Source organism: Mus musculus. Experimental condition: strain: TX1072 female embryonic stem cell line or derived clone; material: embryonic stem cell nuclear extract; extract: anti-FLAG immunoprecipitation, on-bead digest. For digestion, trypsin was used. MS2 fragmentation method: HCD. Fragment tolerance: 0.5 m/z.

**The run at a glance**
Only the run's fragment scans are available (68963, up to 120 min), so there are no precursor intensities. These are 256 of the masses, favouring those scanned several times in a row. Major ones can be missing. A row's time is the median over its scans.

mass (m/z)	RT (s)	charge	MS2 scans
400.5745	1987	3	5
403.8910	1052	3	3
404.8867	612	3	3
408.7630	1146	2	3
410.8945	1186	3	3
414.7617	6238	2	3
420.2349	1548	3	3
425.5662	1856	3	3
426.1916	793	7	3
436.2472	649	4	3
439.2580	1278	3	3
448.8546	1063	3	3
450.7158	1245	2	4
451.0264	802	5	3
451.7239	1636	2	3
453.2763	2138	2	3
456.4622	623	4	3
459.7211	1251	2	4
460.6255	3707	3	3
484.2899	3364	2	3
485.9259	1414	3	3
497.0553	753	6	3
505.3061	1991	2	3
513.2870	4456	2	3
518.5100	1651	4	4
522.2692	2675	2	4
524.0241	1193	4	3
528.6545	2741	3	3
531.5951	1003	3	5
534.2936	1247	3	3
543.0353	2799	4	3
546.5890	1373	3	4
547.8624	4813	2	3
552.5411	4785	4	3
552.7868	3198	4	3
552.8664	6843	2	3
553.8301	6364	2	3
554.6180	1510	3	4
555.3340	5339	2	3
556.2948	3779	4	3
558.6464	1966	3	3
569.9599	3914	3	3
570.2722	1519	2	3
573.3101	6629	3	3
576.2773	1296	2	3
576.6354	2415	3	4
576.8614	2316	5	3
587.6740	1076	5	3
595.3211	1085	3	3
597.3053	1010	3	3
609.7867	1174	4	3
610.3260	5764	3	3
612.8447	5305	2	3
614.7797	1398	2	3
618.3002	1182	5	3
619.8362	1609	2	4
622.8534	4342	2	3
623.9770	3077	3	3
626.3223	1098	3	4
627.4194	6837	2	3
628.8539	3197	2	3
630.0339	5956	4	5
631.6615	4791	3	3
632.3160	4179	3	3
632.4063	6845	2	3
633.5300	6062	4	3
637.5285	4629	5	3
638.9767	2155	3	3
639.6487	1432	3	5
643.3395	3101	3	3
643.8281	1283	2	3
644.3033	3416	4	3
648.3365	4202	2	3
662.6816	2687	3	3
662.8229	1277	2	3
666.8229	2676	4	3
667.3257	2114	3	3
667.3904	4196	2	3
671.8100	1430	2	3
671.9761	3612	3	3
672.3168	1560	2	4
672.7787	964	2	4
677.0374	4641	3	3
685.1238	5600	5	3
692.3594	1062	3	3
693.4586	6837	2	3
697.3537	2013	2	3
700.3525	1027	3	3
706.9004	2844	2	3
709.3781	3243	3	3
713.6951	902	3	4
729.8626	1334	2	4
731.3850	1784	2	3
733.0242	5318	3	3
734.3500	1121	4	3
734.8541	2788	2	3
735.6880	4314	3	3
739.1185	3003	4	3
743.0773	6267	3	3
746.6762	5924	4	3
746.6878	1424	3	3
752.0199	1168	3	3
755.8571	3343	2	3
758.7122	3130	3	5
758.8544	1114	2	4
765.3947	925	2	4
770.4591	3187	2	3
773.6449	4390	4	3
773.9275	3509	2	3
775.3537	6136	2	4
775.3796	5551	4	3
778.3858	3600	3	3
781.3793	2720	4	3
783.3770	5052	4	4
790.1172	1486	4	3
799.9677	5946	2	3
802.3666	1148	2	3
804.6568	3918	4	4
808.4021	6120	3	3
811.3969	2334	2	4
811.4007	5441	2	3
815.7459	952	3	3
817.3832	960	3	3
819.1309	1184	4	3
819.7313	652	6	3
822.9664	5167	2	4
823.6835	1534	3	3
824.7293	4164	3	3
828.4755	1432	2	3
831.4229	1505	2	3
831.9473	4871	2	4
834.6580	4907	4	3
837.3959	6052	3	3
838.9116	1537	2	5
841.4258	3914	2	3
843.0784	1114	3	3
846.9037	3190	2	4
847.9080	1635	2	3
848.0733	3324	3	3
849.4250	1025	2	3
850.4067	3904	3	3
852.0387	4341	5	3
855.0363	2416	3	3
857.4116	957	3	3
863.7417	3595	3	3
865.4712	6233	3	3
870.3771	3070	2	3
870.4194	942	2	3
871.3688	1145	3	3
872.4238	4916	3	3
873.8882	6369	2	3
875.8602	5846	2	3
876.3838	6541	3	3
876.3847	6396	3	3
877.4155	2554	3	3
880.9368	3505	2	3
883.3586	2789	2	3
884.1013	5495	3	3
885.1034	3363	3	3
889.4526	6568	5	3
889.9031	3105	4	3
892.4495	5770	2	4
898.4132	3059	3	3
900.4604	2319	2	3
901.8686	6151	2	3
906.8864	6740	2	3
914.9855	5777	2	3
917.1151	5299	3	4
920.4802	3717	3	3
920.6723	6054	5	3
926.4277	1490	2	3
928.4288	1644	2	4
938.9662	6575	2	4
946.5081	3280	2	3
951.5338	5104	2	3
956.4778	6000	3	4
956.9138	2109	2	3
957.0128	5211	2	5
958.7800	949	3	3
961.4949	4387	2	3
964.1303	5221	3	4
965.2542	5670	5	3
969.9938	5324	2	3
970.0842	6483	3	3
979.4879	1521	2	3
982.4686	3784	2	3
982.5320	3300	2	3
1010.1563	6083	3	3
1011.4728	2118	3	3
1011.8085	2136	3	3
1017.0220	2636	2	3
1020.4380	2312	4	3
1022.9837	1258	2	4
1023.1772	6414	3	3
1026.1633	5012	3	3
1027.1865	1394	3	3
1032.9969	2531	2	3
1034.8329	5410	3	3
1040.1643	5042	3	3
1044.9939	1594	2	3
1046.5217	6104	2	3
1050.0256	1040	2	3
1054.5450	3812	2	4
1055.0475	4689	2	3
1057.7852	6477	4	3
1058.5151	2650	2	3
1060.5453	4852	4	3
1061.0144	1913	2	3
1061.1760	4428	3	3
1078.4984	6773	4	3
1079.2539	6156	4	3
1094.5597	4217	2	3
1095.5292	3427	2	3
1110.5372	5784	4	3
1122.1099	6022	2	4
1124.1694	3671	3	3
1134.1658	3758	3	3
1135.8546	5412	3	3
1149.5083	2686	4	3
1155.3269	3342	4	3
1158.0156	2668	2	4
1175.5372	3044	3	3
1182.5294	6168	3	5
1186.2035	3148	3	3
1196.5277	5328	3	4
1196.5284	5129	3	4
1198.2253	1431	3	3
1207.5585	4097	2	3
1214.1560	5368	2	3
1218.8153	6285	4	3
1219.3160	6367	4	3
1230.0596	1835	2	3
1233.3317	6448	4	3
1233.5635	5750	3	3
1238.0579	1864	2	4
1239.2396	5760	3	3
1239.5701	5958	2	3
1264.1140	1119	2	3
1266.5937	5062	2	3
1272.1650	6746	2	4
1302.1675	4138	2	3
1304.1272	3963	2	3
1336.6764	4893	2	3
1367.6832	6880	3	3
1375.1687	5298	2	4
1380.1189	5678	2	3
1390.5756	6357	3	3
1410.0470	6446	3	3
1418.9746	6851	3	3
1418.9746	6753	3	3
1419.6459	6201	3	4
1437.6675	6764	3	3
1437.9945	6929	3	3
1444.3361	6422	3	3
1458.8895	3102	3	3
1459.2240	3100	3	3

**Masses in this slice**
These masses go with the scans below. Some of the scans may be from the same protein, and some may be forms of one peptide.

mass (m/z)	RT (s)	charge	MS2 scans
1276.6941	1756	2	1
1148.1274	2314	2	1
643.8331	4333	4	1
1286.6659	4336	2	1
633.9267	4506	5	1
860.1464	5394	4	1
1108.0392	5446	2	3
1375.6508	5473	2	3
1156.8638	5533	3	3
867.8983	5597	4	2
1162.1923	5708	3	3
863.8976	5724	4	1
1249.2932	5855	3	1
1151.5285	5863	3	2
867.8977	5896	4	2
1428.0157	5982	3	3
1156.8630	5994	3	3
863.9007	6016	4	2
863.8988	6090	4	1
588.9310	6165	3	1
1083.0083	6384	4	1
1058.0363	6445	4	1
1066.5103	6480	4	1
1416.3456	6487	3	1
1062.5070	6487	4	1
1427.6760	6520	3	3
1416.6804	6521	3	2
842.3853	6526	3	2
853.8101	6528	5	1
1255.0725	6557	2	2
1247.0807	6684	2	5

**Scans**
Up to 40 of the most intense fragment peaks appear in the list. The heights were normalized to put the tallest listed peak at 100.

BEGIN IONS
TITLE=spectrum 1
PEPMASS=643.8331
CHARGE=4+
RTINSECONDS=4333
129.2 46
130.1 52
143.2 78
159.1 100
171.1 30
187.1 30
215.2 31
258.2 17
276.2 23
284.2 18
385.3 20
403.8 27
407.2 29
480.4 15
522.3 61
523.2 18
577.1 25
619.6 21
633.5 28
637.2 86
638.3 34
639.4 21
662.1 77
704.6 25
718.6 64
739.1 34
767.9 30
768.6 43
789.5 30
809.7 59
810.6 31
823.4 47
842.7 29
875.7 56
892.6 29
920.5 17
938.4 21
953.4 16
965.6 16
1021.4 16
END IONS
Best match: GILTLKYPIEHGIVTNWDDMEK
Probability correct: 99%
Assigned peaks:
- 129.2: y(1)-18
- 143.2: a(2)
- 159.1: immonium W
- 171.1: b(2)
- 258.2: y(2)-18
- 276.2: y(2)
- 284.2: b(3)
- 385.3: b(4)
- 407.2: y(3)
- 480.4: b(5)-18
- 522.3: y(4)
- 523.2: y(4) iso1
- 633.5: b(11)(2+)
- 637.2: y(5)
- 638.3: y(5) iso1
- 662.1: b(12)(2+)
- 718.6: b(13)(2+)
- 767.9: b(14)(2+)
- 789.5: b(7)
- 809.7: b(21)(3+) or b(15)-18(2+)
- 823.4: y(6)
- 875.7: b(16)(2+)
- 892.6: y(15)(2+)
- 920.5: y(7)-17
- 1021.4: y(8)-17

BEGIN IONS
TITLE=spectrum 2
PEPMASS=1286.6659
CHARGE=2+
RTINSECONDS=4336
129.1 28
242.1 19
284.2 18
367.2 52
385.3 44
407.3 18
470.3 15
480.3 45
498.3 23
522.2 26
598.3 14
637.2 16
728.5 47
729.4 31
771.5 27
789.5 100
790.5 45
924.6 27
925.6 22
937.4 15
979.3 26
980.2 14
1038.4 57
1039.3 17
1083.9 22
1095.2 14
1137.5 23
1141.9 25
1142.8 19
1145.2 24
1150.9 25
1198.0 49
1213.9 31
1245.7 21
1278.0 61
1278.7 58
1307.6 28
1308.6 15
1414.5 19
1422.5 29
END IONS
The same neutral mass as scan 1, at another charge and at about the same time. Shared peaks include that scan's b(3), b(4), b(7), y(3), y(4) and y(5).
Best match: GILTLKYPIEHGIVTNWDDMEK
Probability correct: 99%
Assigned peaks:
- 129.1: y(1)-18
- 284.2: b(3)
- 367.2: b(4)-18
- 385.3: b(4)
- 407.3: y(3)
- 470.3: a(5)
- 480.3: b(5)-18
- 498.3: b(5)
- 522.2: y(4)
- 598.3: a(6)
- 637.2: y(5)
- 771.5: b(7)-18
- 789.5: b(7)
- 790.5: b(7) iso1
- 937.4: y(7)
- 1038.4: y(8)
- 1039.3: y(8) iso1
- 1137.5: y(9)
- 1145.2: y(19)(2+)
- 1213.9: b(21)(2+)
- 1278.0: prec-18(2+)
- 1307.6: y(11)
- 1308.6: y(11) iso1

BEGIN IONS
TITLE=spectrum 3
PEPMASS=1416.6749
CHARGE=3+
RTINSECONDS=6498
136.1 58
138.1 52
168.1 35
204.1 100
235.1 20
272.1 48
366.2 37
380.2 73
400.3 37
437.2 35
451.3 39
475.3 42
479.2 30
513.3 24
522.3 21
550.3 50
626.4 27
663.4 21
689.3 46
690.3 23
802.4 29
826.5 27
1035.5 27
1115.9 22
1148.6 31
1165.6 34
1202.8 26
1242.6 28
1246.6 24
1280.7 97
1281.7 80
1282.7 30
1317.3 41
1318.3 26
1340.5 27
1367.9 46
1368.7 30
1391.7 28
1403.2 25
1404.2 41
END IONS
Best match: LCYVALDFEQEMATAASSSSLEKSYELPDGQ[Ammonia-loss]VITIGNER
Probability correct: 35%
Also possible: anything else 65%
Assigned peaks:
- 136.1: immonium Y
- 380.2: b(3)
- 451.3: y(8)(2+) or a(4)
- 475.3: y(4)
- 479.2: b(4)
- 522.3: a(5)
- 550.3: b(5)
- 663.4: b(6)
- 689.3: y(6)
- 690.3: y(6) iso1
- 802.4: y(7)
- 1115.9: y(20)(2+)
- 1246.6: y(23)(2+)
- 1404.2: y(27)(2+)

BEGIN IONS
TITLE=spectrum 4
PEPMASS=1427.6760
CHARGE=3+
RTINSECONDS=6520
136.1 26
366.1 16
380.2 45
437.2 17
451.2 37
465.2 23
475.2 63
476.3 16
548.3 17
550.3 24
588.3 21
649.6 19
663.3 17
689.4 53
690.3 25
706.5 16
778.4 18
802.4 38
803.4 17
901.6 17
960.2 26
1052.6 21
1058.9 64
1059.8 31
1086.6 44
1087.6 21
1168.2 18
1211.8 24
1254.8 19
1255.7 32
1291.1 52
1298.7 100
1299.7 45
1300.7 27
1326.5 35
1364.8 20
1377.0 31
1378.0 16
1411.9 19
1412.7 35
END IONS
Best match: LCYVALDFEQEM[Oxidation]ATAASSSSLEKSYELPDGQVITIGNER
Probability correct: 98%
Assigned peaks:
- 136.1: immonium Y
- 380.2: b(3)
- 451.2: y(8)(2+) or a(4)
- 475.2: y(4)
- 476.3: y(4) iso1
- 550.3: b(5)
- 588.3: y(5)
- 663.3: b(6)
- 689.4: y(6)
- 690.3: y(6) iso1
- 706.5: y(13)(2+)
- 778.4: b(7)
- 802.4: y(7)
- 803.4: y(7) iso1
- 901.6: y(8)
- 960.2: y(17)(2+)
- 1086.6: y(10)
- 1087.6: y(10) iso1
- 1168.2: y(21)(2+)
- 1211.8: y(22)(2+)
- 1291.1: y(24)(2+)
- 1298.7: y(12)
- 1299.7: y(12) iso1
- 1326.5: y(25)(2+)
- 1377.0: y(26)(2+)
- 1412.7: y(27)(2+)

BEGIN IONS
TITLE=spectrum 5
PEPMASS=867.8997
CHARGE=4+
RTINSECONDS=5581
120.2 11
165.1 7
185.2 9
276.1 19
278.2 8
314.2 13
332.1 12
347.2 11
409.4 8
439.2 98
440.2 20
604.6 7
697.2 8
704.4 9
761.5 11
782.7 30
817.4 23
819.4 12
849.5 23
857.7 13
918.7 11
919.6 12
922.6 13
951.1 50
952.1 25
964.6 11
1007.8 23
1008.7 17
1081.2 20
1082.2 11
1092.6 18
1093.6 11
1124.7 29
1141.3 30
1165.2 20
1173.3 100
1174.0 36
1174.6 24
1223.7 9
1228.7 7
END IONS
Best match: no peptide assigned

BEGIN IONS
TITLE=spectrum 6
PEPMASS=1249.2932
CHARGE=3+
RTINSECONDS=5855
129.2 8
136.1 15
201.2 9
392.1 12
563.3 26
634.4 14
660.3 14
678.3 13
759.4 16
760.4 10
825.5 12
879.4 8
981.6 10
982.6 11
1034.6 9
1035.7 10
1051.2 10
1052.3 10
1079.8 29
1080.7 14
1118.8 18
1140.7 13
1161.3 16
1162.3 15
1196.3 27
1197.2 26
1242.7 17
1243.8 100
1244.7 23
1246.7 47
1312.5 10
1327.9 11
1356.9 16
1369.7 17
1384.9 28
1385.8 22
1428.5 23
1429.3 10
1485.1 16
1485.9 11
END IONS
Best match: DLYANTVLSGGTTMYPGIADRMQKEITALAPSTMK selected as M+1
Probability correct: 85%
Also possible: anything else 15%
Assigned peaks:
- 129.2: y(1)-18
- 136.1: immonium Y
- 201.2: a(2)
- 392.1: b(3)
- 563.3: y(5)
- 634.4: y(6)
- 660.3: b(6)-18
- 678.3: b(6)
- 759.4: b(7)-18
- 1034.6: b(10)
- 1079.8: y(20)(2+)
- 1118.8: y(32)(3+)
- 1161.3: y(21)(2+)
- 1243.8: prec-17(3+)
- 1327.9: y(24)(2+)
- 1384.9: y(26)(2+)
- 1428.5: y(27)(2+)
- 1485.1: y(28)(2+)

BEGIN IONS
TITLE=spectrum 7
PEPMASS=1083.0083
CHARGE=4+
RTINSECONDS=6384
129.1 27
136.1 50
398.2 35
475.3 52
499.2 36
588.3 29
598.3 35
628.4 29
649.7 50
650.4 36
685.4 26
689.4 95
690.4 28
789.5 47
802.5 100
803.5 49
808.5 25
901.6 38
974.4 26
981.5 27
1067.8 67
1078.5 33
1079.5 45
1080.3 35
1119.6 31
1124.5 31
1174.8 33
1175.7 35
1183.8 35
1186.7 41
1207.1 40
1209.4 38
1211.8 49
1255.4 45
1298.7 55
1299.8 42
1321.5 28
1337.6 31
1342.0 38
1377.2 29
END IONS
Best match: LC[Trioxidation]YVALDFEQEM[Oxidation]ATAASSSSLEKSYELPDGQVITIGNER
Probability correct: 35%
Also possible: anything else 65%
Assigned peaks:
- 136.1: immonium Y
- 475.3: y(4)
- 588.3: y(5)
- 598.3: b(5)
- 689.4: y(6)
- 690.4: y(6) iso1
- 802.5: y(7)
- 803.5: y(7) iso1
- 808.5: y(22)(3+) or b(7)-18
- 901.6: y(8)
- 1078.5: prec-18(4+)
- 1119.6: y(31)(3+)
- 1124.5: y(20)(2+)
- 1207.1: y(33)(3+)
- 1211.8: y(22)(2+)
- 1255.4: y(23)(2+)
- 1298.7: y(12)
- 1299.8: y(12) iso1
- 1377.2: y(26)(2+)

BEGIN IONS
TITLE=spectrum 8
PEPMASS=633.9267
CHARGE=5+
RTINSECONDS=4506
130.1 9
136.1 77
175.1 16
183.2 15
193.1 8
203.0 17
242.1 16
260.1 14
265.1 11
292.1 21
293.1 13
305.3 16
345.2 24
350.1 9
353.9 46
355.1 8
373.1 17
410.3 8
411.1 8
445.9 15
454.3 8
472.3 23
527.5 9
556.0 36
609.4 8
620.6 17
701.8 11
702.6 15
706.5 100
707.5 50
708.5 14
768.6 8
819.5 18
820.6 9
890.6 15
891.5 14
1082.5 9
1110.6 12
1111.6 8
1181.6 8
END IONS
Best match: TTGIVMDSGD[Dehydrated]GVTHTVPIYEGYALPHAILR
Probability correct: 20%
Also possible: TTGIVMD[Dehydrated]SGDGVTHTVPIYEGYALPHAILR 20%; TTGIVMDS[Dehydrated]GDGVTHTVPIYEGYALPHAILR 15%; TTGIVMDSGDGVT[Dehydrated]HTVPIYEGYALPHAILR 10%; anything else 35%
The site of the modification is ambiguous.
Assigned peaks under the best match:
- 136.1: immonium Y
- 175.1: y(1) or a(2)
- 203.0: b(2)
- 242.1: b(3)-18
- 260.1: b(3)
- 305.3: y(5)(2+)
- 345.2: a(4)
- 353.9: y(6)(2+)
- 373.1: b(4)
- 410.3: y(7)(2+)
- 445.9: y(8)(2+)
- 472.3: y(4)
- 527.5: y(9)(2+)
- 556.0: y(10)(2+)
- 609.4: y(5)
- 620.6: y(11)(2+)
- 701.8: y(12)(2+)
- 706.5: y(6)
- 707.5: y(6) iso1
- 768.6: b(16)-18(2+)
- 819.5: y(7)
- 820.6: y(7) iso1
- 890.6: y(8)
- 1110.6: y(10)
- 1111.6: y(10) iso1
- 1181.6: y(22)(2+)

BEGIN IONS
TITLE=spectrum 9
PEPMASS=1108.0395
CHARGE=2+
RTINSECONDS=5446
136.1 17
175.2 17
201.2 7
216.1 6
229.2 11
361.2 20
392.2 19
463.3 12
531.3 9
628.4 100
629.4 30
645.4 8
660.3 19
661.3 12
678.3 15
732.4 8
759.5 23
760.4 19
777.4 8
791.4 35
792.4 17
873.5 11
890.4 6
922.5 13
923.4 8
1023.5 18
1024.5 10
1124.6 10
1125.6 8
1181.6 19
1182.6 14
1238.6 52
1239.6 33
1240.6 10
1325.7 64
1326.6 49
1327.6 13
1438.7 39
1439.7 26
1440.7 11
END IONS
Best match: DLYANTVLSGGTTMYPGIADR
Probability correct: 50%
Also possible: DLYANTVLSGGTTMYPGLADR 50%
The sequence fits with Ile and with Leu.
Assigned peaks under the best match:
- 136.1: immonium Y
- 175.2: y(1)
- 201.2: a(2)
- 229.2: b(2)
- 361.2: y(3)
- 392.2: b(3)
- 463.3: b(4)
- 531.3: y(5)
- 628.4: y(6)
- 629.4: y(6) iso1
- 660.3: b(6)-18
- 678.3: b(6)
- 759.5: b(7)-18
- 777.4: b(7)
- 791.4: y(7)
- 792.4: y(7) iso1
- 873.5: b(8)-17
- 890.4: b(8)
- 922.5: y(8)
- 923.4: y(8) iso1
- 1023.5: y(9)
- 1024.5: y(9) iso1
- 1124.6: y(10)
- 1125.6: y(10) iso1
- 1181.6: y(11)
- 1182.6: y(11) iso1
- 1238.6: y(12)
- 1239.6: y(12) iso1
- 1325.7: y(13)
- 1326.6: y(13) iso1
- 1438.7: y(14)
- 1439.7: y(14) iso1

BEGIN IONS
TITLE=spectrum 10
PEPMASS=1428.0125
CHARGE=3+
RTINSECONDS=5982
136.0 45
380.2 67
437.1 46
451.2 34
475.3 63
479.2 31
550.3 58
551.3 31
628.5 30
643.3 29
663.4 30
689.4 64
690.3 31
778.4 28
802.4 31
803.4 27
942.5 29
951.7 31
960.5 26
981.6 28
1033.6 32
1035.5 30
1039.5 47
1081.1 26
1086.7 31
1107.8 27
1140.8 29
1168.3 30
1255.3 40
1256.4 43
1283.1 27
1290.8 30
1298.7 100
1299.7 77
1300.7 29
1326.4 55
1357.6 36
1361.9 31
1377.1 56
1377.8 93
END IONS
Best match: LCYVALDFEQEM[Oxidation]ATAASSSSLEKSYELPDGQVITIGNER selected as M+1
Probability correct: 90%
Assigned peaks:
- 136.0: immonium Y
- 380.2: b(3)
- 475.3: y(4)
- 479.2: b(4)
- 550.3: b(5)
- 663.4: b(6)
- 689.4: y(6)
- 690.3: y(6) iso1
- 778.4: b(7)
- 802.4: y(7)
- 1081.1: y(19)(2+)
- 1086.7: y(10)
- 1168.3: y(21)(2+)
- 1255.3: y(23)(2+)
- 1290.8: y(24)(2+)
- 1298.7: y(12)
- 1299.7: y(12) iso1
- 1326.4: y(25)(2+)
- 1377.1: y(26)(2+)

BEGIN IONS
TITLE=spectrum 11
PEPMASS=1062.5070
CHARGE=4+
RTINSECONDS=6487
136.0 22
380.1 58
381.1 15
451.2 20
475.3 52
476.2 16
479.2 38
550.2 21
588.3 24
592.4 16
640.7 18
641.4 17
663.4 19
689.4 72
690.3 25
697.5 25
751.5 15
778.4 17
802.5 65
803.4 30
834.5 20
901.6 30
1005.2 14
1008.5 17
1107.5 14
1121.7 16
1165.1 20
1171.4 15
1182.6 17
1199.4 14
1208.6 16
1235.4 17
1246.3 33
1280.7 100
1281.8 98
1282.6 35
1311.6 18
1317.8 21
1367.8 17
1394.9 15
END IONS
Best match: LCYVALDFEQEMATAASSSSLEKSYELPD[Dehydrated]GQVITIGNER
Probability correct: 35%
Also possible: anything else 65%
Assigned peaks:
- 136.0: immonium Y
- 380.1: b(3)
- 381.1: b(3) iso1
- 451.2: y(8)(2+) or a(4)
- 475.3: y(4)
- 476.2: y(4) iso1
- 479.2: b(4)
- 550.2: b(5)
- 588.3: y(5)
- 592.4: y(11)(2+)
- 663.4: b(6)
- 689.4: y(6)
- 690.3: y(6) iso1
- 697.5: y(13)(2+)
- 778.4: b(7)
- 802.5: y(7)
- 803.4: y(7) iso1
- 901.6: y(8)
- 1165.1: b(22)-18(2+)
- 1182.6: b(10)
- 1246.3: y(23)(2+)
- 1280.7: y(12)
- 1281.8: y(12) iso1
- 1311.6: b(11)
- 1367.8: y(26)(2+)

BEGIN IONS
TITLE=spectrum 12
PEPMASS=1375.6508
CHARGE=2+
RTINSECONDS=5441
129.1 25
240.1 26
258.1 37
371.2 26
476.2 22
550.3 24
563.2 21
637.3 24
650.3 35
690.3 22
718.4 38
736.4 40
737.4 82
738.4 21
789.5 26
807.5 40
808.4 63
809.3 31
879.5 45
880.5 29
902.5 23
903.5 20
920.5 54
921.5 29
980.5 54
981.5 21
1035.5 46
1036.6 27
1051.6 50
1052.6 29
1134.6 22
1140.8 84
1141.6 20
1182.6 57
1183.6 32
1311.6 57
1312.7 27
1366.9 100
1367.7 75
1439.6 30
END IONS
Best match: EKLCYVALDFEQEMATAASSSSLEK
Probability correct: 99%
Assigned peaks:
- 129.1: y(1)-18
- 240.1: b(2)-18
- 258.1: b(2)
- 371.2: b(3)
- 476.2: y(4)
- 563.2: y(5)
- 637.3: b(5)
- 650.3: y(6)
- 718.4: b(6)-18
- 736.4: b(6)
- 737.4: y(7)
- 738.4: y(7) iso1
- 789.5: b(7)-18
- 807.5: b(7)
- 808.4: y(8)
- 809.3: y(8) iso1
- 879.5: y(9)
- 880.5: y(9) iso1
- 902.5: b(8)-18
- 920.5: b(8)
- 921.5: b(8) iso1
- 980.5: y(10)
- 981.5: y(10) iso1
- 1035.5: b(9)
- 1036.6: b(9) iso1
- 1051.6: y(11)
- 1052.6: y(11) iso1
- 1182.6: y(12) or b(10)
- 1311.6: y(13) or b(11)
- 1366.9: prec-18(2+)
- 1439.6: y(14)

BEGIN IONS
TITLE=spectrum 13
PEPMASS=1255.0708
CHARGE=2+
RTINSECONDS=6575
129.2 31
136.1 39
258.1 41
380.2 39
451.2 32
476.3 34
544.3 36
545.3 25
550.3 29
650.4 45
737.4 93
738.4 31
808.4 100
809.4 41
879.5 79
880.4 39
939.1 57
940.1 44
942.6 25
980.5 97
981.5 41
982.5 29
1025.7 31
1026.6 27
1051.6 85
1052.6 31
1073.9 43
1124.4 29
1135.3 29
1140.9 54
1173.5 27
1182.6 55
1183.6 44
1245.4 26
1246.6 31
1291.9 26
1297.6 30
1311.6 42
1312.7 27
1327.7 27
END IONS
Compared with scan 12, this peptide measures about 241.16 Da lighter. Recurring here: that scan's y(4), y(6), y(7), y(8), y(9), y(10) and y(11).
Best match: LCYVALDFEQEM[Oxidation]ATAASSSSLEK
Probability correct: 90%
Assigned peaks:
- 129.2: y(1)-18
- 136.1: immonium Y
- 380.2: b(3)
- 476.3: y(4)
- 550.3: b(5)
- 650.4: y(6)
- 737.4: y(7)
- 738.4: y(7) iso1
- 808.4: y(8)
- 809.4: y(8) iso1
- 879.5: y(9)
- 880.4: y(9) iso1
- 980.5: y(10)
- 981.5: y(10) iso1
- 1051.6: y(11)
- 1052.6: y(11) iso1
- 1182.6: b(10)
- 1183.6: b(10) iso1
- 1246.6: prec-18(2+)
- 1311.6: b(11)
- 1312.7: b(11) iso1
- 1327.7: y(13)

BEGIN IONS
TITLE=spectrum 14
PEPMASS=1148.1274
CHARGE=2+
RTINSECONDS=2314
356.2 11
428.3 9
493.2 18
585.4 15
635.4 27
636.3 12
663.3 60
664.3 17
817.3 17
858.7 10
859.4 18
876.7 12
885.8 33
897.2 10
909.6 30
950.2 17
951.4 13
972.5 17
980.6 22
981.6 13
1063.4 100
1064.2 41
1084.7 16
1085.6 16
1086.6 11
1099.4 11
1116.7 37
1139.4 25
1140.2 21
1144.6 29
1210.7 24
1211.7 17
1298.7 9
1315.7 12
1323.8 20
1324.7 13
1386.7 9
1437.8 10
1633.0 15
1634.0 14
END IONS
Best match: VAPEEHPVLLTEAPLNPKANR
Probability correct: 99%
Assigned peaks:
- 585.4: y(5)
- 635.4: a(6)
- 663.3: b(6)
- 664.3: b(6) iso1
- 817.3: y(15)(2+)
- 859.4: b(8)
- 876.7: y(16)-18(2+)
- 885.8: y(16)(2+)
- 909.6: y(8)
- 950.2: y(17)(2+)
- 972.5: b(9)
- 980.6: y(9)
- 981.6: y(9) iso1
- 1063.4: y(19)(2+)
- 1085.6: b(10)
- 1086.6: b(10) iso1
- 1139.4: prec-18(2+)
- 1210.7: y(11)
- 1211.7: y(11) iso1
- 1315.7: b(12)
- 1323.8: y(12)
- 1324.7: y(12) iso1
- 1386.7: b(13)
- 1633.0: y(15)
- 1634.0: y(15) iso1

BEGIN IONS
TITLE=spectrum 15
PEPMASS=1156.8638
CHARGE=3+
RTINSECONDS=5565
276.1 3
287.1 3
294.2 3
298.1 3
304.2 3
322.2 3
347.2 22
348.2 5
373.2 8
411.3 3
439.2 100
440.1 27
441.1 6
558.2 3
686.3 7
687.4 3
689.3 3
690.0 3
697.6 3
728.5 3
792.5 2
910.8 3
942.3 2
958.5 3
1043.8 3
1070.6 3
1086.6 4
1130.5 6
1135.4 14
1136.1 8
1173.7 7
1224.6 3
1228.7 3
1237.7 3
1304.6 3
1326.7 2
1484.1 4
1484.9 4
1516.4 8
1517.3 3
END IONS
Best match: FRC[Dioxidation]PEALFQPSFLGMESCGIHETTFNSIM[Oxidation]K
Probability correct: 10%
Also possible: FRCPEALFQPSFLGMESC[Dioxidation]GIHETTFNSIM[Oxidation]K 10%; FRCPEALFQPSFLGM[Dioxidation]ESCGIHETTFNSIM[Oxidation]K 5%; anything else 75%
The site of the modification is ambiguous.
Assigned peaks under the best match:
- 287.1: b(2)-17
- 294.2: y(2)
- 304.2: b(2)
- 411.3: a(3)
- 439.2: b(3)
- 440.1: b(3) iso1
- 697.6: y(12)(2+)
- 728.5: b(12)(2+)
- 792.5: y(14)(2+)
- 1086.6: y(9)

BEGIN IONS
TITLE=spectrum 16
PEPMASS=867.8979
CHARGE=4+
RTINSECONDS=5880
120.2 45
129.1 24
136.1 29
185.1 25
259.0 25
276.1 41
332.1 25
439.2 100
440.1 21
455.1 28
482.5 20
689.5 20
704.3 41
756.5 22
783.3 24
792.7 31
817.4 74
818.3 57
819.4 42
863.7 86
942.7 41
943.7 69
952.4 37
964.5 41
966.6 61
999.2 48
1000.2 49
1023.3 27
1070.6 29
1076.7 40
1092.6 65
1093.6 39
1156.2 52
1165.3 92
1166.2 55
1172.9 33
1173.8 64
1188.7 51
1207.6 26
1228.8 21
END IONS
Best match: FRCPEALFQPSFLGM[Oxidation]ESC[Dioxidation]GIHETTFNSIMK
Probability correct: 40%
Also possible: anything else 60%
Assigned peaks:
- 120.2: immonium F
- 129.1: y(1)-18
- 276.1: a(2)
- 482.5: b(8)(2+)
- 689.5: y(12)(2+)
- 704.3: b(6)
- 817.4: b(7)
- 863.7: prec-18(4+)
- 964.5: b(8)
- 1023.3: y(18)(2+)
- 1070.6: y(9)
- 1092.6: b(9)
- 1093.6: b(9) iso1
- 1207.6: y(10)

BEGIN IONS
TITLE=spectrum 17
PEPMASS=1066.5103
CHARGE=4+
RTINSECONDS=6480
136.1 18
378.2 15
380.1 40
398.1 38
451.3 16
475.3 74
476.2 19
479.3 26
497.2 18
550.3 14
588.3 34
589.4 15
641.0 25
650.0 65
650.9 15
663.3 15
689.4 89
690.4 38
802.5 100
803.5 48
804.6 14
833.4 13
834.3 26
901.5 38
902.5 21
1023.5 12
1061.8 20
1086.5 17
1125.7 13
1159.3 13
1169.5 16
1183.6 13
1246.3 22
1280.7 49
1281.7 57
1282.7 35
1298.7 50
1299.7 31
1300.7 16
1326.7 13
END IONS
Best match: unidentified

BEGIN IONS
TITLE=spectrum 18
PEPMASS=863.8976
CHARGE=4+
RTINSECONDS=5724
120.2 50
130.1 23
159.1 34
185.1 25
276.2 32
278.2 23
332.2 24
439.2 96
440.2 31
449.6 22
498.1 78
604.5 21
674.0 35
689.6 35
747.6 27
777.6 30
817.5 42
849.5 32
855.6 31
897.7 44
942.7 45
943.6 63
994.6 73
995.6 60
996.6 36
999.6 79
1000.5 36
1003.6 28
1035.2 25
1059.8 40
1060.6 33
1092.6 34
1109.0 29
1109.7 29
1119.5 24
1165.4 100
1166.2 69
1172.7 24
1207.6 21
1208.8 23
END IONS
Best match: FRC[Dioxidation]PEALFQPSFLGMESCGIHETTFNSIMK
Probability correct: 35%
Also possible: anything else 65%
Assigned peaks:
- 120.2: immonium F
- 130.1: y(1)-17
- 276.2: a(2)
- 278.2: y(2)
- 439.2: b(3)
- 440.2: b(3) iso1
- 604.5: y(10)(2+)
- 689.6: y(12)(2+)
- 849.5: b(7)
- 999.6: y(18)(2+)
- 1165.4: y(21)(2+)
- 1207.6: y(10)

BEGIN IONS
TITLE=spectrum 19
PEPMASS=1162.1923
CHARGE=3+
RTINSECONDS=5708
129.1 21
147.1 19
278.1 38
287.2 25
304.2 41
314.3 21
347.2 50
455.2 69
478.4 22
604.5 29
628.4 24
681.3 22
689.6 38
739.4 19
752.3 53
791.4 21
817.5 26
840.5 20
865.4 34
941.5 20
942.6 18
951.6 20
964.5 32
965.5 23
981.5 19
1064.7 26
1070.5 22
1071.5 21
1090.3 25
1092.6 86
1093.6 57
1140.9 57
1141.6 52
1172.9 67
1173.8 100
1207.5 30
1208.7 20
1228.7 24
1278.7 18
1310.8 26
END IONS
Best match: FRC[Trioxidation]PEALFQPSFLGM[Oxidation]ESCGIHETTFNSIMK
Probability correct: 85%
Also possible: anything else 15%
Assigned peaks:
- 129.1: y(1)-18
- 147.1: y(1)
- 278.1: y(2)
- 287.2: b(2)-17
- 304.2: b(2)
- 455.2: b(3)
- 478.4: y(4)
- 604.5: y(10)(2+)
- 681.3: b(5)
- 689.6: y(12)(2+)
- 739.4: y(6)
- 752.3: b(6)
- 840.5: y(7)
- 865.4: b(7)
- 941.5: y(8)
- 1070.5: y(9)
- 1172.9: y(21)(2+)
- 1207.5: y(10)
- 1208.7: y(10) iso1
- 1310.8: y(23)(2+)

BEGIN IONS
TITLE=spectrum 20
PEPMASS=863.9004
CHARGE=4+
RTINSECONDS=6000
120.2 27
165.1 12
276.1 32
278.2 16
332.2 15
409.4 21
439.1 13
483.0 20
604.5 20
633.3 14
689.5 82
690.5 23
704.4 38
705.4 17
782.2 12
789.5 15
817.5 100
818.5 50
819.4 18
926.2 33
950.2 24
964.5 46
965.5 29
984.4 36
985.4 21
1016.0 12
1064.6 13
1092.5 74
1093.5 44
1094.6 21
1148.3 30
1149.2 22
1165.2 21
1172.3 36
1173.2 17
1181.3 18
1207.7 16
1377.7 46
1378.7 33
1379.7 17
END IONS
Best match: FRCPEALFQPSFLGM[Oxidation]ESCGIHETTFNSIM[Oxidation]K
Probability correct: 45%
Also possible: FRCPEALFQP[Oxidation]SFLGM[Oxidation]ESCGIHETTFNSIMK 15%; anything else 40%
The site of the modification is ambiguous.
Assigned peaks under the best match:
- 120.2: immonium F
- 276.1: a(2) or y(2)-18
- 409.4: b(7)(2+)
- 483.0: b(8)(2+)
- 633.3: b(5)
- 704.4: b(6)
- 705.4: b(6) iso1
- 789.5: a(7)
- 817.5: b(7)
- 818.5: b(7) iso1
- 950.2: y(17)-18(2+)
- 964.5: b(8)
- 965.5: b(8) iso1
- 1064.6: a(9)
- 1092.5: b(9)
- 1093.5: b(9) iso1
- 1181.3: y(21)(2+)

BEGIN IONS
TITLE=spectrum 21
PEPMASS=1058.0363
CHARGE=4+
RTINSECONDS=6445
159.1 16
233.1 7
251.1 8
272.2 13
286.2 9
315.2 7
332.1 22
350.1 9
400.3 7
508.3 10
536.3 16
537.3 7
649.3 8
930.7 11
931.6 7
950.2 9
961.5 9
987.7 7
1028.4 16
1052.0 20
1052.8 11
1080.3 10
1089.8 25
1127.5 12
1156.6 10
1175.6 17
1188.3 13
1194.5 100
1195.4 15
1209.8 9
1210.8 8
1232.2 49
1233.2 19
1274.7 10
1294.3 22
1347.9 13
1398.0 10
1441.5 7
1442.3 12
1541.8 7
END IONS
Best match: YSVWIGGSILASLSTFQQMWISKQEYDESGPSIVHRK selected as M+1
Probability correct: 75%
Also possible: YSVWIGGSILASLSTFQQMWISKQ[Deamidated]EYDESGPSIVHRK 5%; anything else 20%
The extra dalton could be deamidation or an isotope peak.
Assigned peaks under the best match:
- 159.1: immonium W
- 233.1: b(2)-18
- 251.1: b(2)
- 286.2: y(2)-17
- 332.1: b(3)-18
- 350.1: b(3)
- 508.3: a(4)
- 536.3: b(4)
- 537.3: b(4) iso1
- 649.3: b(5)
- 930.7: y(16)(2+)
- 1052.0: y(27)(3+)
- 1080.3: y(18)(2+)
- 1209.8: y(20)(2+)
- 1347.9: b(13) or b(24)-18(2+)
- 1398.0: y(23)(2+)
- 1441.5: y(24)(2+)

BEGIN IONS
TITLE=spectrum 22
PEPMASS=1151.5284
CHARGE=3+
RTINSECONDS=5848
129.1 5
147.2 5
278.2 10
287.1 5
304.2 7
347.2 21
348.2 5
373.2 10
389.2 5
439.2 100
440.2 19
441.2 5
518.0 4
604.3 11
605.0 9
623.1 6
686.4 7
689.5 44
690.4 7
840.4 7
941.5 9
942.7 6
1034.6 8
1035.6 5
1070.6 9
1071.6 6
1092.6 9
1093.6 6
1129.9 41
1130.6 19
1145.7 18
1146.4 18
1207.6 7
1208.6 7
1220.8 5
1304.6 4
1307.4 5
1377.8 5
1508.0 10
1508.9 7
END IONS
Best match: none found

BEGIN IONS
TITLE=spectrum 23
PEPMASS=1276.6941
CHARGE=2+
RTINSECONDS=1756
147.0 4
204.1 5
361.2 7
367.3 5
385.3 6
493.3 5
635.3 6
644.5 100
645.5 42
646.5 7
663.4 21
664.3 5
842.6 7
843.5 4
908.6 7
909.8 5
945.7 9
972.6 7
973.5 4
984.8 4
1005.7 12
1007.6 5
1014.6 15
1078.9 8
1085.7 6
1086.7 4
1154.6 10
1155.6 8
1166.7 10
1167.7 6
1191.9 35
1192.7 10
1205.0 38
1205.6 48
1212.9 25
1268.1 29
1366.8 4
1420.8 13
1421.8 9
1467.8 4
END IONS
Relative to scan 14, this peptide measures about 257.13 Da heavier. The peaks in common include that scan's b(6), b(9) and b(10). Moved by the same mass, divided by the ion's charge: scan 14's y(5) to 842.6 (y(7) here), y(8) to 1166.7 (y(10) here), y(11) to 1467.8 (y(13) here), y(15)(2+) to 945.7 (y(17)(2+) here), y(17)(2+) to 1078.9 (y(19)(2+) here).
Best match: VAPEEHPVLLTEAPLNPKANREK
Probability correct: 90%
Assigned peaks:
- 147.0: y(1)
- 635.3: a(6)
- 663.4: b(6)
- 664.3: b(6) iso1
- 842.6: y(7)
- 843.5: y(7) iso1
- 945.7: y(17)(2+)
- 972.6: b(9)
- 973.5: b(9) iso1
- 1078.9: y(19)(2+)
- 1085.7: b(10)
- 1086.7: b(10) iso1
- 1166.7: y(10)
- 1167.7: y(10) iso1
- 1191.9: y(21)(2+)
- 1268.1: prec-18(2+)
- 1366.8: y(12)
- 1467.8: y(13)

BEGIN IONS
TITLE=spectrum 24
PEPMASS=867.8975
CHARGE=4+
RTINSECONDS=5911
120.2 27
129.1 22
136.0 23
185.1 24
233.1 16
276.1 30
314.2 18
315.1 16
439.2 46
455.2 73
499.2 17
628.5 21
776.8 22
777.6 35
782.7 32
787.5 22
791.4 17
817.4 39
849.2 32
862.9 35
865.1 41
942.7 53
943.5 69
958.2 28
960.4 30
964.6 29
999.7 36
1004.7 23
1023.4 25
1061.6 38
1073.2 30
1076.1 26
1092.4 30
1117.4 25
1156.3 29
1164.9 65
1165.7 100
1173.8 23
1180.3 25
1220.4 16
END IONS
Best match: unassigned

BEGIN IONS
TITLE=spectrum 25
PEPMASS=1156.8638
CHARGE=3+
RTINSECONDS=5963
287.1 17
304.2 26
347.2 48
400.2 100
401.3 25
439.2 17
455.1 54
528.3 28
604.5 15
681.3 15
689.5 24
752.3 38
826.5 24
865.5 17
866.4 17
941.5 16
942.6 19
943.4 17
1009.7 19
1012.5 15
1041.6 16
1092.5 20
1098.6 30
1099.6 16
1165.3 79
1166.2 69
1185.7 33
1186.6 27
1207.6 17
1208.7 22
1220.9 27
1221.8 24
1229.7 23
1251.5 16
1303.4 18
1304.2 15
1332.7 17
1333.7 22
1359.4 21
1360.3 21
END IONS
Best match: FRC[Trioxidation]PEALFQPSFLGMESCGIHETTFNSIMK
Probability correct: 40%
Also possible: anything else 60%
Assigned peaks:
- 287.1: b(2)-17
- 304.2: b(2)
- 455.1: b(3)
- 681.3: b(5)
- 689.5: y(12)(2+)
- 752.3: b(6)
- 865.5: b(7)
- 941.5: y(8)
- 942.6: b(16)-18(2+) or y(17)(2+)
- 1012.5: b(8)
- 1165.3: y(21)(2+)
- 1207.6: y(10)
- 1359.4: y(24)(2+)

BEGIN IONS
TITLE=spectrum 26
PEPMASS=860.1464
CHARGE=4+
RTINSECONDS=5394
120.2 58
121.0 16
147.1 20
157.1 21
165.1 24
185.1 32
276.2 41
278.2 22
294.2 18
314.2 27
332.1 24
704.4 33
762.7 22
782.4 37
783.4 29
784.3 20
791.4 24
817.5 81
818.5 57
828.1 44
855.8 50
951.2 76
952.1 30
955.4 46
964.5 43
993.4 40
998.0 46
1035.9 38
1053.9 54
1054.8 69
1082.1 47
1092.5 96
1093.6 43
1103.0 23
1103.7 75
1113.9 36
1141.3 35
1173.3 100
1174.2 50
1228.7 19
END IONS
Best match: FRCPEALFQ[Deamidated]PSFLGM[Oxidation]ESCGIHETTFNSIMK
Probability correct: 50%
Also possible: FRCPEALFQPSFLGM[Oxidation]ESCGIHETTFNSIMK selected as M+1 10%; FRCPEALFQ[Deamidated]PSFLGMESCGIHETTFNSIM[Oxidation]K 10%; FRCPEALFQPSFLGM[Oxidation]ESCGIHETTFN[Deamidated]SIMK 5%; anything else 25%
Assigned peaks under the best match:
- 120.2: immonium F
- 147.1: y(1)
- 276.2: a(2)
- 278.2: y(2)
- 704.4: b(6)
- 817.5: b(7)
- 855.8: prec-18(4+)
- 951.2: y(17)(2+)
- 964.5: b(8)
- 1173.3: y(21)(2+)
- 1228.7: y(22)-18(2+)

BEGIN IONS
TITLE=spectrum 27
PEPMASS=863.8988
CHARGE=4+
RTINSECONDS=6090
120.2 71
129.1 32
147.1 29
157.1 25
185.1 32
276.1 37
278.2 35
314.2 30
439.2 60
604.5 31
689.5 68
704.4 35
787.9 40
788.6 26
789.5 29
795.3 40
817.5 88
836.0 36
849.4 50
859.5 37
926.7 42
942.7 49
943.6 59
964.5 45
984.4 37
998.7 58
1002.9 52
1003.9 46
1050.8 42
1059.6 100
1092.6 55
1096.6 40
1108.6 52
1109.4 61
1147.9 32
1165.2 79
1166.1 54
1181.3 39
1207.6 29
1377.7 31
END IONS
Best match: FRCPEALFQPSFLGMESC[Dioxidation]GIHETTFNSIMK
Probability correct: 25%
Also possible: FRCPEALFQPSFLGM[Dioxidation]ESCGIHETTFNSIMK 10%; anything else 65%
The site of the modification is ambiguous.
Assigned peaks under the best match:
- 120.2: immonium F
- 129.1: y(1)-18
- 147.1: y(1)
- 276.1: a(2)
- 278.2: y(2)
- 604.5: y(10)(2+)
- 689.5: y(12)(2+)
- 704.4: b(6)
- 787.9: y(21)(3+)
- 795.3: b(21)(3+)
- 817.5: b(7)
- 859.5: prec-18(4+)
- 964.5: b(8)
- 1050.8: y(28)(3+)
- 1092.6: b(9)
- 1181.3: y(21)(2+)
- 1207.6: y(10)
- 1377.7: y(12)

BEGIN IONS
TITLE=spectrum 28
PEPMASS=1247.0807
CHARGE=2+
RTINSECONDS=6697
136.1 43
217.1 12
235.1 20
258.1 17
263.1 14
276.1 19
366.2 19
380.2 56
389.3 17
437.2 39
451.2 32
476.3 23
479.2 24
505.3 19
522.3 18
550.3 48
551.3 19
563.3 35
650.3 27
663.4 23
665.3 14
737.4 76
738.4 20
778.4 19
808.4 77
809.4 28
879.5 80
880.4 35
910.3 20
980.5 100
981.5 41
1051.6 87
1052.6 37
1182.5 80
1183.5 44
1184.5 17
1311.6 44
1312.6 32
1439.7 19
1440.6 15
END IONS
Compared with scan 13, the neutral mass is about 15.98 Da lighter. Recurring here: that scan's b(5), y(4), y(6), y(7), y(8), y(9), y(10) and y(11).
Best match: LCYVALDFEQEMATAASSSSLEK
Probability correct: 99%
Assigned peaks:
- 136.1: immonium Y
- 217.1: b(2)
- 258.1: y(2)-18
- 276.1: y(2)
- 380.2: b(3)
- 389.3: y(3)
- 476.3: y(4)
- 479.2: b(4)
- 522.3: a(5)
- 550.3: b(5)
- 551.3: b(5) iso1
- 563.3: y(5)
- 650.3: y(6)
- 663.4: b(6)
- 737.4: y(7)
- 738.4: y(7) iso1
- 778.4: b(7)
- 808.4: y(8)
- 809.4: y(8) iso1
- 879.5: y(9)
- 880.4: y(9) iso1
- 980.5: y(10)
- 981.5: y(10) iso1
- 1051.6: y(11)
- 1052.6: y(11) iso1
- 1182.5: y(12) or b(10)
- 1311.6: y(13) or b(11)
- 1439.7: y(14)
- 1440.6: y(14) iso1

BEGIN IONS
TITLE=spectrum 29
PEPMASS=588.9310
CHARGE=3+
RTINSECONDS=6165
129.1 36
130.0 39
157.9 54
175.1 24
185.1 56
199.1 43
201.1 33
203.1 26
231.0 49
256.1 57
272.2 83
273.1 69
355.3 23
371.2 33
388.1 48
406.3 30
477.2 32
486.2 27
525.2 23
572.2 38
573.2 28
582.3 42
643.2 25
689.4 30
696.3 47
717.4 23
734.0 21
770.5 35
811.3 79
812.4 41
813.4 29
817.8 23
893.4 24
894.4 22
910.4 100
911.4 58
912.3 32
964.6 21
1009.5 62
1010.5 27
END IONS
Best match: [Acetyl]-DDDIAALVVDNGSGMCK
Probability correct: 99%
Assigned peaks:
- 129.1: y(1)-18
- 130.0: a(1)
- 157.9: b(1)
- 388.1: b(3)
- 406.3: y(8)(2+)
- 525.2: y(5)
- 572.2: b(5)
- 582.3: y(6)
- 643.2: b(6)
- 689.4: y(14)(2+)
- 696.3: y(7)
- 811.3: y(8)
- 812.4: y(8) iso1
- 893.4: y(9)-17
- 910.4: y(9)
- 911.4: y(9) iso1
- 1009.5: y(10)
- 1010.5: y(10) iso1

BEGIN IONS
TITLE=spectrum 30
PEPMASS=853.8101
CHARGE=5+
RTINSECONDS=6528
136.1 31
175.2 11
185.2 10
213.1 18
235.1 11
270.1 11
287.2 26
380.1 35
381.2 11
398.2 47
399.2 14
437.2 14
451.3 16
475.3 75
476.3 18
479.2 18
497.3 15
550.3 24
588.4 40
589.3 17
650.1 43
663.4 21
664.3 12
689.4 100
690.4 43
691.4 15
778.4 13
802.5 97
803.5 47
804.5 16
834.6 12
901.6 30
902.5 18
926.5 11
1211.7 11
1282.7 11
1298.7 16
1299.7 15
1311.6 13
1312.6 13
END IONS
Compared with scan 4, the neutral mass is about 15.99 Da lighter. The peaks in common include scan 4's b(7), y(4), y(5), y(6), y(7), y(8), y(12) and y(22)(2+).
Best match: LCYVALDFEQEMATAASSSSLEKSYELPDGQVITIGNER
Probability correct: 90%
Assigned peaks:
- 136.1: immonium Y
- 175.2: y(1)
- 287.2: y(2)-17
- 380.1: b(3)
- 381.2: b(3) iso1
- 451.3: a(4) or y(8)(2+)
- 475.3: y(4)
- 476.3: y(4) iso1
- 479.2: b(4)
- 550.3: b(5)
- 588.4: y(5)
- 589.3: y(5) iso1
- 650.1: y(12)(2+)
- 663.4: b(6)
- 664.3: b(6) iso1
- 689.4: y(6)
- 690.4: y(6) iso1
- 778.4: b(7)
- 802.5: y(7)
- 803.5: y(7) iso1
- 901.6: y(8)
- 902.5: y(8) iso1
- 1211.7: y(22)(2+)
- 1298.7: y(12)
- 1299.7: y(12) iso1
- 1311.6: b(11)
- 1312.6: b(11) iso1

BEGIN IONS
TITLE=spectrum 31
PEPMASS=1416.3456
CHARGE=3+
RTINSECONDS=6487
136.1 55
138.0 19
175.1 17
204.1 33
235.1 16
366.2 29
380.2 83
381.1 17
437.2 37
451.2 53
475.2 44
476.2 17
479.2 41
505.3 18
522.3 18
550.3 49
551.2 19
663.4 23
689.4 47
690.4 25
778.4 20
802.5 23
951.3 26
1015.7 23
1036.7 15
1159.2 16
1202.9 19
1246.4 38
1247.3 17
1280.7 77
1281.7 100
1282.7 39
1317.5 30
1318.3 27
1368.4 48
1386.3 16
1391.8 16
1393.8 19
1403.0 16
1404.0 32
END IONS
Against scan 30, this peptide measures about 18.00 Da lighter. Shared peaks include scan 30's b(4), b(5), b(6), b(7), y(1), y(4), y(6) and y(7). Moved by the same mass, divided by the ion's charge: that scan's y(12) to 1280.7, y(22)(2+) to 1202.9.
Best match: LCYVALDFEQEMATAASSSSLEKSYELPD[Dehydrated]GQVITIGNER
Probability correct: 80%
Also possible: anything else 20%
Assigned peaks:
- 136.1: immonium Y
- 175.1: y(1)
- 380.2: b(3)
- 381.1: b(3) iso1
- 451.2: y(8)(2+) or a(4)
- 475.2: y(4)
- 476.2: y(4) iso1
- 479.2: b(4)
- 522.3: a(5)
- 550.3: b(5)
- 551.2: b(5) iso1
- 663.4: b(6)
- 689.4: y(6)
- 690.4: y(6) iso1
- 778.4: b(7)
- 802.5: y(7)
- 951.3: y(17)(2+)
- 1015.7: y(18)(2+)
- 1159.2: y(21)(2+)
- 1202.9: y(22)(2+)
- 1246.4: y(23)(2+)
- 1280.7: y(12)
- 1281.7: b(24)(2+) or y(24)(2+)
- 1317.5: y(25)(2+)
- 1393.8: y(13)
- 1403.0: y(27)(2+)

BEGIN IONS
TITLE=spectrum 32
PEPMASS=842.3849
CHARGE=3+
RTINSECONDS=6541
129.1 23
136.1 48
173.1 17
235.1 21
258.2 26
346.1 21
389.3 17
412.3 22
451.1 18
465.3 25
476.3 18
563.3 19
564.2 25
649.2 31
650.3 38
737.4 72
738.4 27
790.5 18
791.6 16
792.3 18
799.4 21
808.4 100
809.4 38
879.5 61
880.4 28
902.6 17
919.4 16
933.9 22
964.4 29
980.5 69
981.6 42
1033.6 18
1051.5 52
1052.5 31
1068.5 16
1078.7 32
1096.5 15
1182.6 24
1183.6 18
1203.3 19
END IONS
Against scan 28, this peptide measures about 31.99 Da heavier. The peaks in common include scan 28's y(4), y(5), y(6), y(7), y(8), y(9), y(10) and y(11). Moved by the same mass: that scan's b(3) to 412.3.
Best match: LC[Dioxidation]YVALDFEQEMATAASSSSLEK
Probability correct: 85%
Also possible: anything else 15%
Assigned peaks:
- 129.1: y(1)-18
- 136.1: immonium Y
- 258.2: y(2)-18
- 389.3: y(3)
- 412.3: b(3)
- 476.3: y(4)
- 563.3: y(5)
- 564.2: b(5)-18
- 650.3: y(6)
- 737.4: y(7)
- 738.4: y(7) iso1
- 790.5: y(8)-18
- 792.3: b(7)-18
- 808.4: y(8)
- 809.4: y(8) iso1
- 879.5: y(9)
- 880.4: y(9) iso1
- 980.5: y(10)
- 981.6: y(10) iso1
- 1051.5: y(11)
- 1052.5: y(11) iso1
- 1068.5: b(9)-18
- 1182.6: y(12)
- 1183.6: y(12) iso1

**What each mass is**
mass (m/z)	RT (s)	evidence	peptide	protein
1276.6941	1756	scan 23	VAPEEHPVLLTEAPLNPKANREK	Actb (or a close relative)
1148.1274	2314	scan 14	VAPEEHPVLLTEAPLNPKANR	Actb (or a close relative)
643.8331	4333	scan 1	GILTLKYPIEHGIVTNWDDMEK	Actb (or a close relative)
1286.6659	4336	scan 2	GILTLKYPIEHGIVTNWDDMEK	Actb (or a close relative)
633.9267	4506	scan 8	TTGIVMDSGD[Dehydrated]GVTHTVPIYEGYALPHAILR (only a guess)	Actb (or a close relative), if the peptide is right
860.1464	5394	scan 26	FRCPEALFQ[Deamidated]PSFLGM[Oxidation]ESCGIHETTFNSIMK (only a guess)	Actb (or a close relative), if the peptide is right
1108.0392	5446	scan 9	DLYANTVLSGGTTMYPGIADR (I or L uncertain)	Actb (or a close relative)
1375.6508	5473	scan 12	EKLCYVALDFEQEMATAASSSSLEK	Actb (or a close relative)
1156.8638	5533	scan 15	FRC[Dioxidation]PEALFQPSFLGMESCGIHETTFNSIM[Oxidation]K (only a guess)	Actb (or a close relative), if the peptide is right
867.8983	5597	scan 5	unlabelled	-
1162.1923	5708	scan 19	FRC[Trioxidation]PEALFQPSFLGM[Oxidation]ESCGIHETTFNSIMK	Actb (or a close relative)
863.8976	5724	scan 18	FRC[Dioxidation]PEALFQPSFLGMESCGIHETTFNSIMK (only a guess)	Actb (or a close relative), if the peptide is right
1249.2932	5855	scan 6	DLYANTVLSGGTTMYPGIADRMQKEITALAPSTMK selected as M+1	Actb (or a close relative)
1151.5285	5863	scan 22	unlabelled	-
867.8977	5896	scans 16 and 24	FRCPEALFQPSFLGM[Oxidation]ESC[Dioxidation]GIHETTFNSIMK (only a guess)	Actb (or a close relative), if the peptide is right
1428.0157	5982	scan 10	LCYVALDFEQEM[Oxidation]ATAASSSSLEKSYELPDGQVITIGNER selected as M+1	Actb (or a close relative)
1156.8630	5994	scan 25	FRC[Trioxidation]PEALFQPSFLGMESCGIHETTFNSIMK (only a guess)	Actb (or a close relative), if the peptide is right
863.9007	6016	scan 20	FRCPEALFQPSFLGM[Oxidation]ESCGIHETTFNSIM[Oxidation]K (only a guess)	Actb (or a close relative), if the peptide is right
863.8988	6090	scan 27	FRCPEALFQPSFLGMESC[Dioxidation]GIHETTFNSIMK (only a guess)	Actb (or a close relative), if the peptide is right
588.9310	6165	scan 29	[Acetyl]-DDDIAALVVDNGSGMCK	Actb
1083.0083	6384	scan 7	LC[Trioxidation]YVALDFEQEM[Oxidation]ATAASSSSLEKSYELPDGQVITIGNER (only a guess)	Actb (or a close relative), if the peptide is right
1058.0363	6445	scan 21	YSVWIGGSILASLSTFQQMWISKQEYDESGPSIVHRK selected as M+1 (uncertain)	Actb (or a close relative), if the peptide is right
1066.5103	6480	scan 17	unlabelled	-
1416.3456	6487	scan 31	LCYVALDFEQEMATAASSSSLEKSYELPD[Dehydrated]GQVITIGNER (uncertain)	Actb (or a close relative), if the peptide is right
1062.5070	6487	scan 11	LCYVALDFEQEMATAASSSSLEKSYELPD[Dehydrated]GQVITIGNER (only a guess)	Actb (or a close relative), if the peptide is right
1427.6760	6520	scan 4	LCYVALDFEQEM[Oxidation]ATAASSSSLEKSYELPDGQVITIGNER	Actb (or a close relative)
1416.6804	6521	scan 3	LCYVALDFEQEMATAASSSSLEKSYELPDGQ[Ammonia-loss]VITIGNER (only a guess)	Actb (or a close relative), if the peptide is right
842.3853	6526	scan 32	LC[Dioxidation]YVALDFEQEMATAASSSSLEK	Actb (or a close relative)
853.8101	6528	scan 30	LCYVALDFEQEMATAASSSSLEKSYELPDGQVITIGNER	Actb (or a close relative)
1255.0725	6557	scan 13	LCYVALDFEQEM[Oxidation]ATAASSSSLEK	Actb (or a close relative)
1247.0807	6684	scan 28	LCYVALDFEQEMATAASSSSLEK	Actb (or a close relative)

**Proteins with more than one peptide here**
- Scans 1, 2, 4, 6, 9, 10, 12, 13, 14, 19, 23, 28, 29, 30 and 32: 10 peptides of Actin, cytoplasmic 1 (Actb, P60710). These scans cover residues 2-18, 63-84, 96-118, 214-284 and 292-326 of its 375 residues. 9 of the peptides could also come from a close relative. Scans 3, 7, 8, 11, 15, 16, 18, 20, 21, 25, 26, 27 and 31 may belong here too.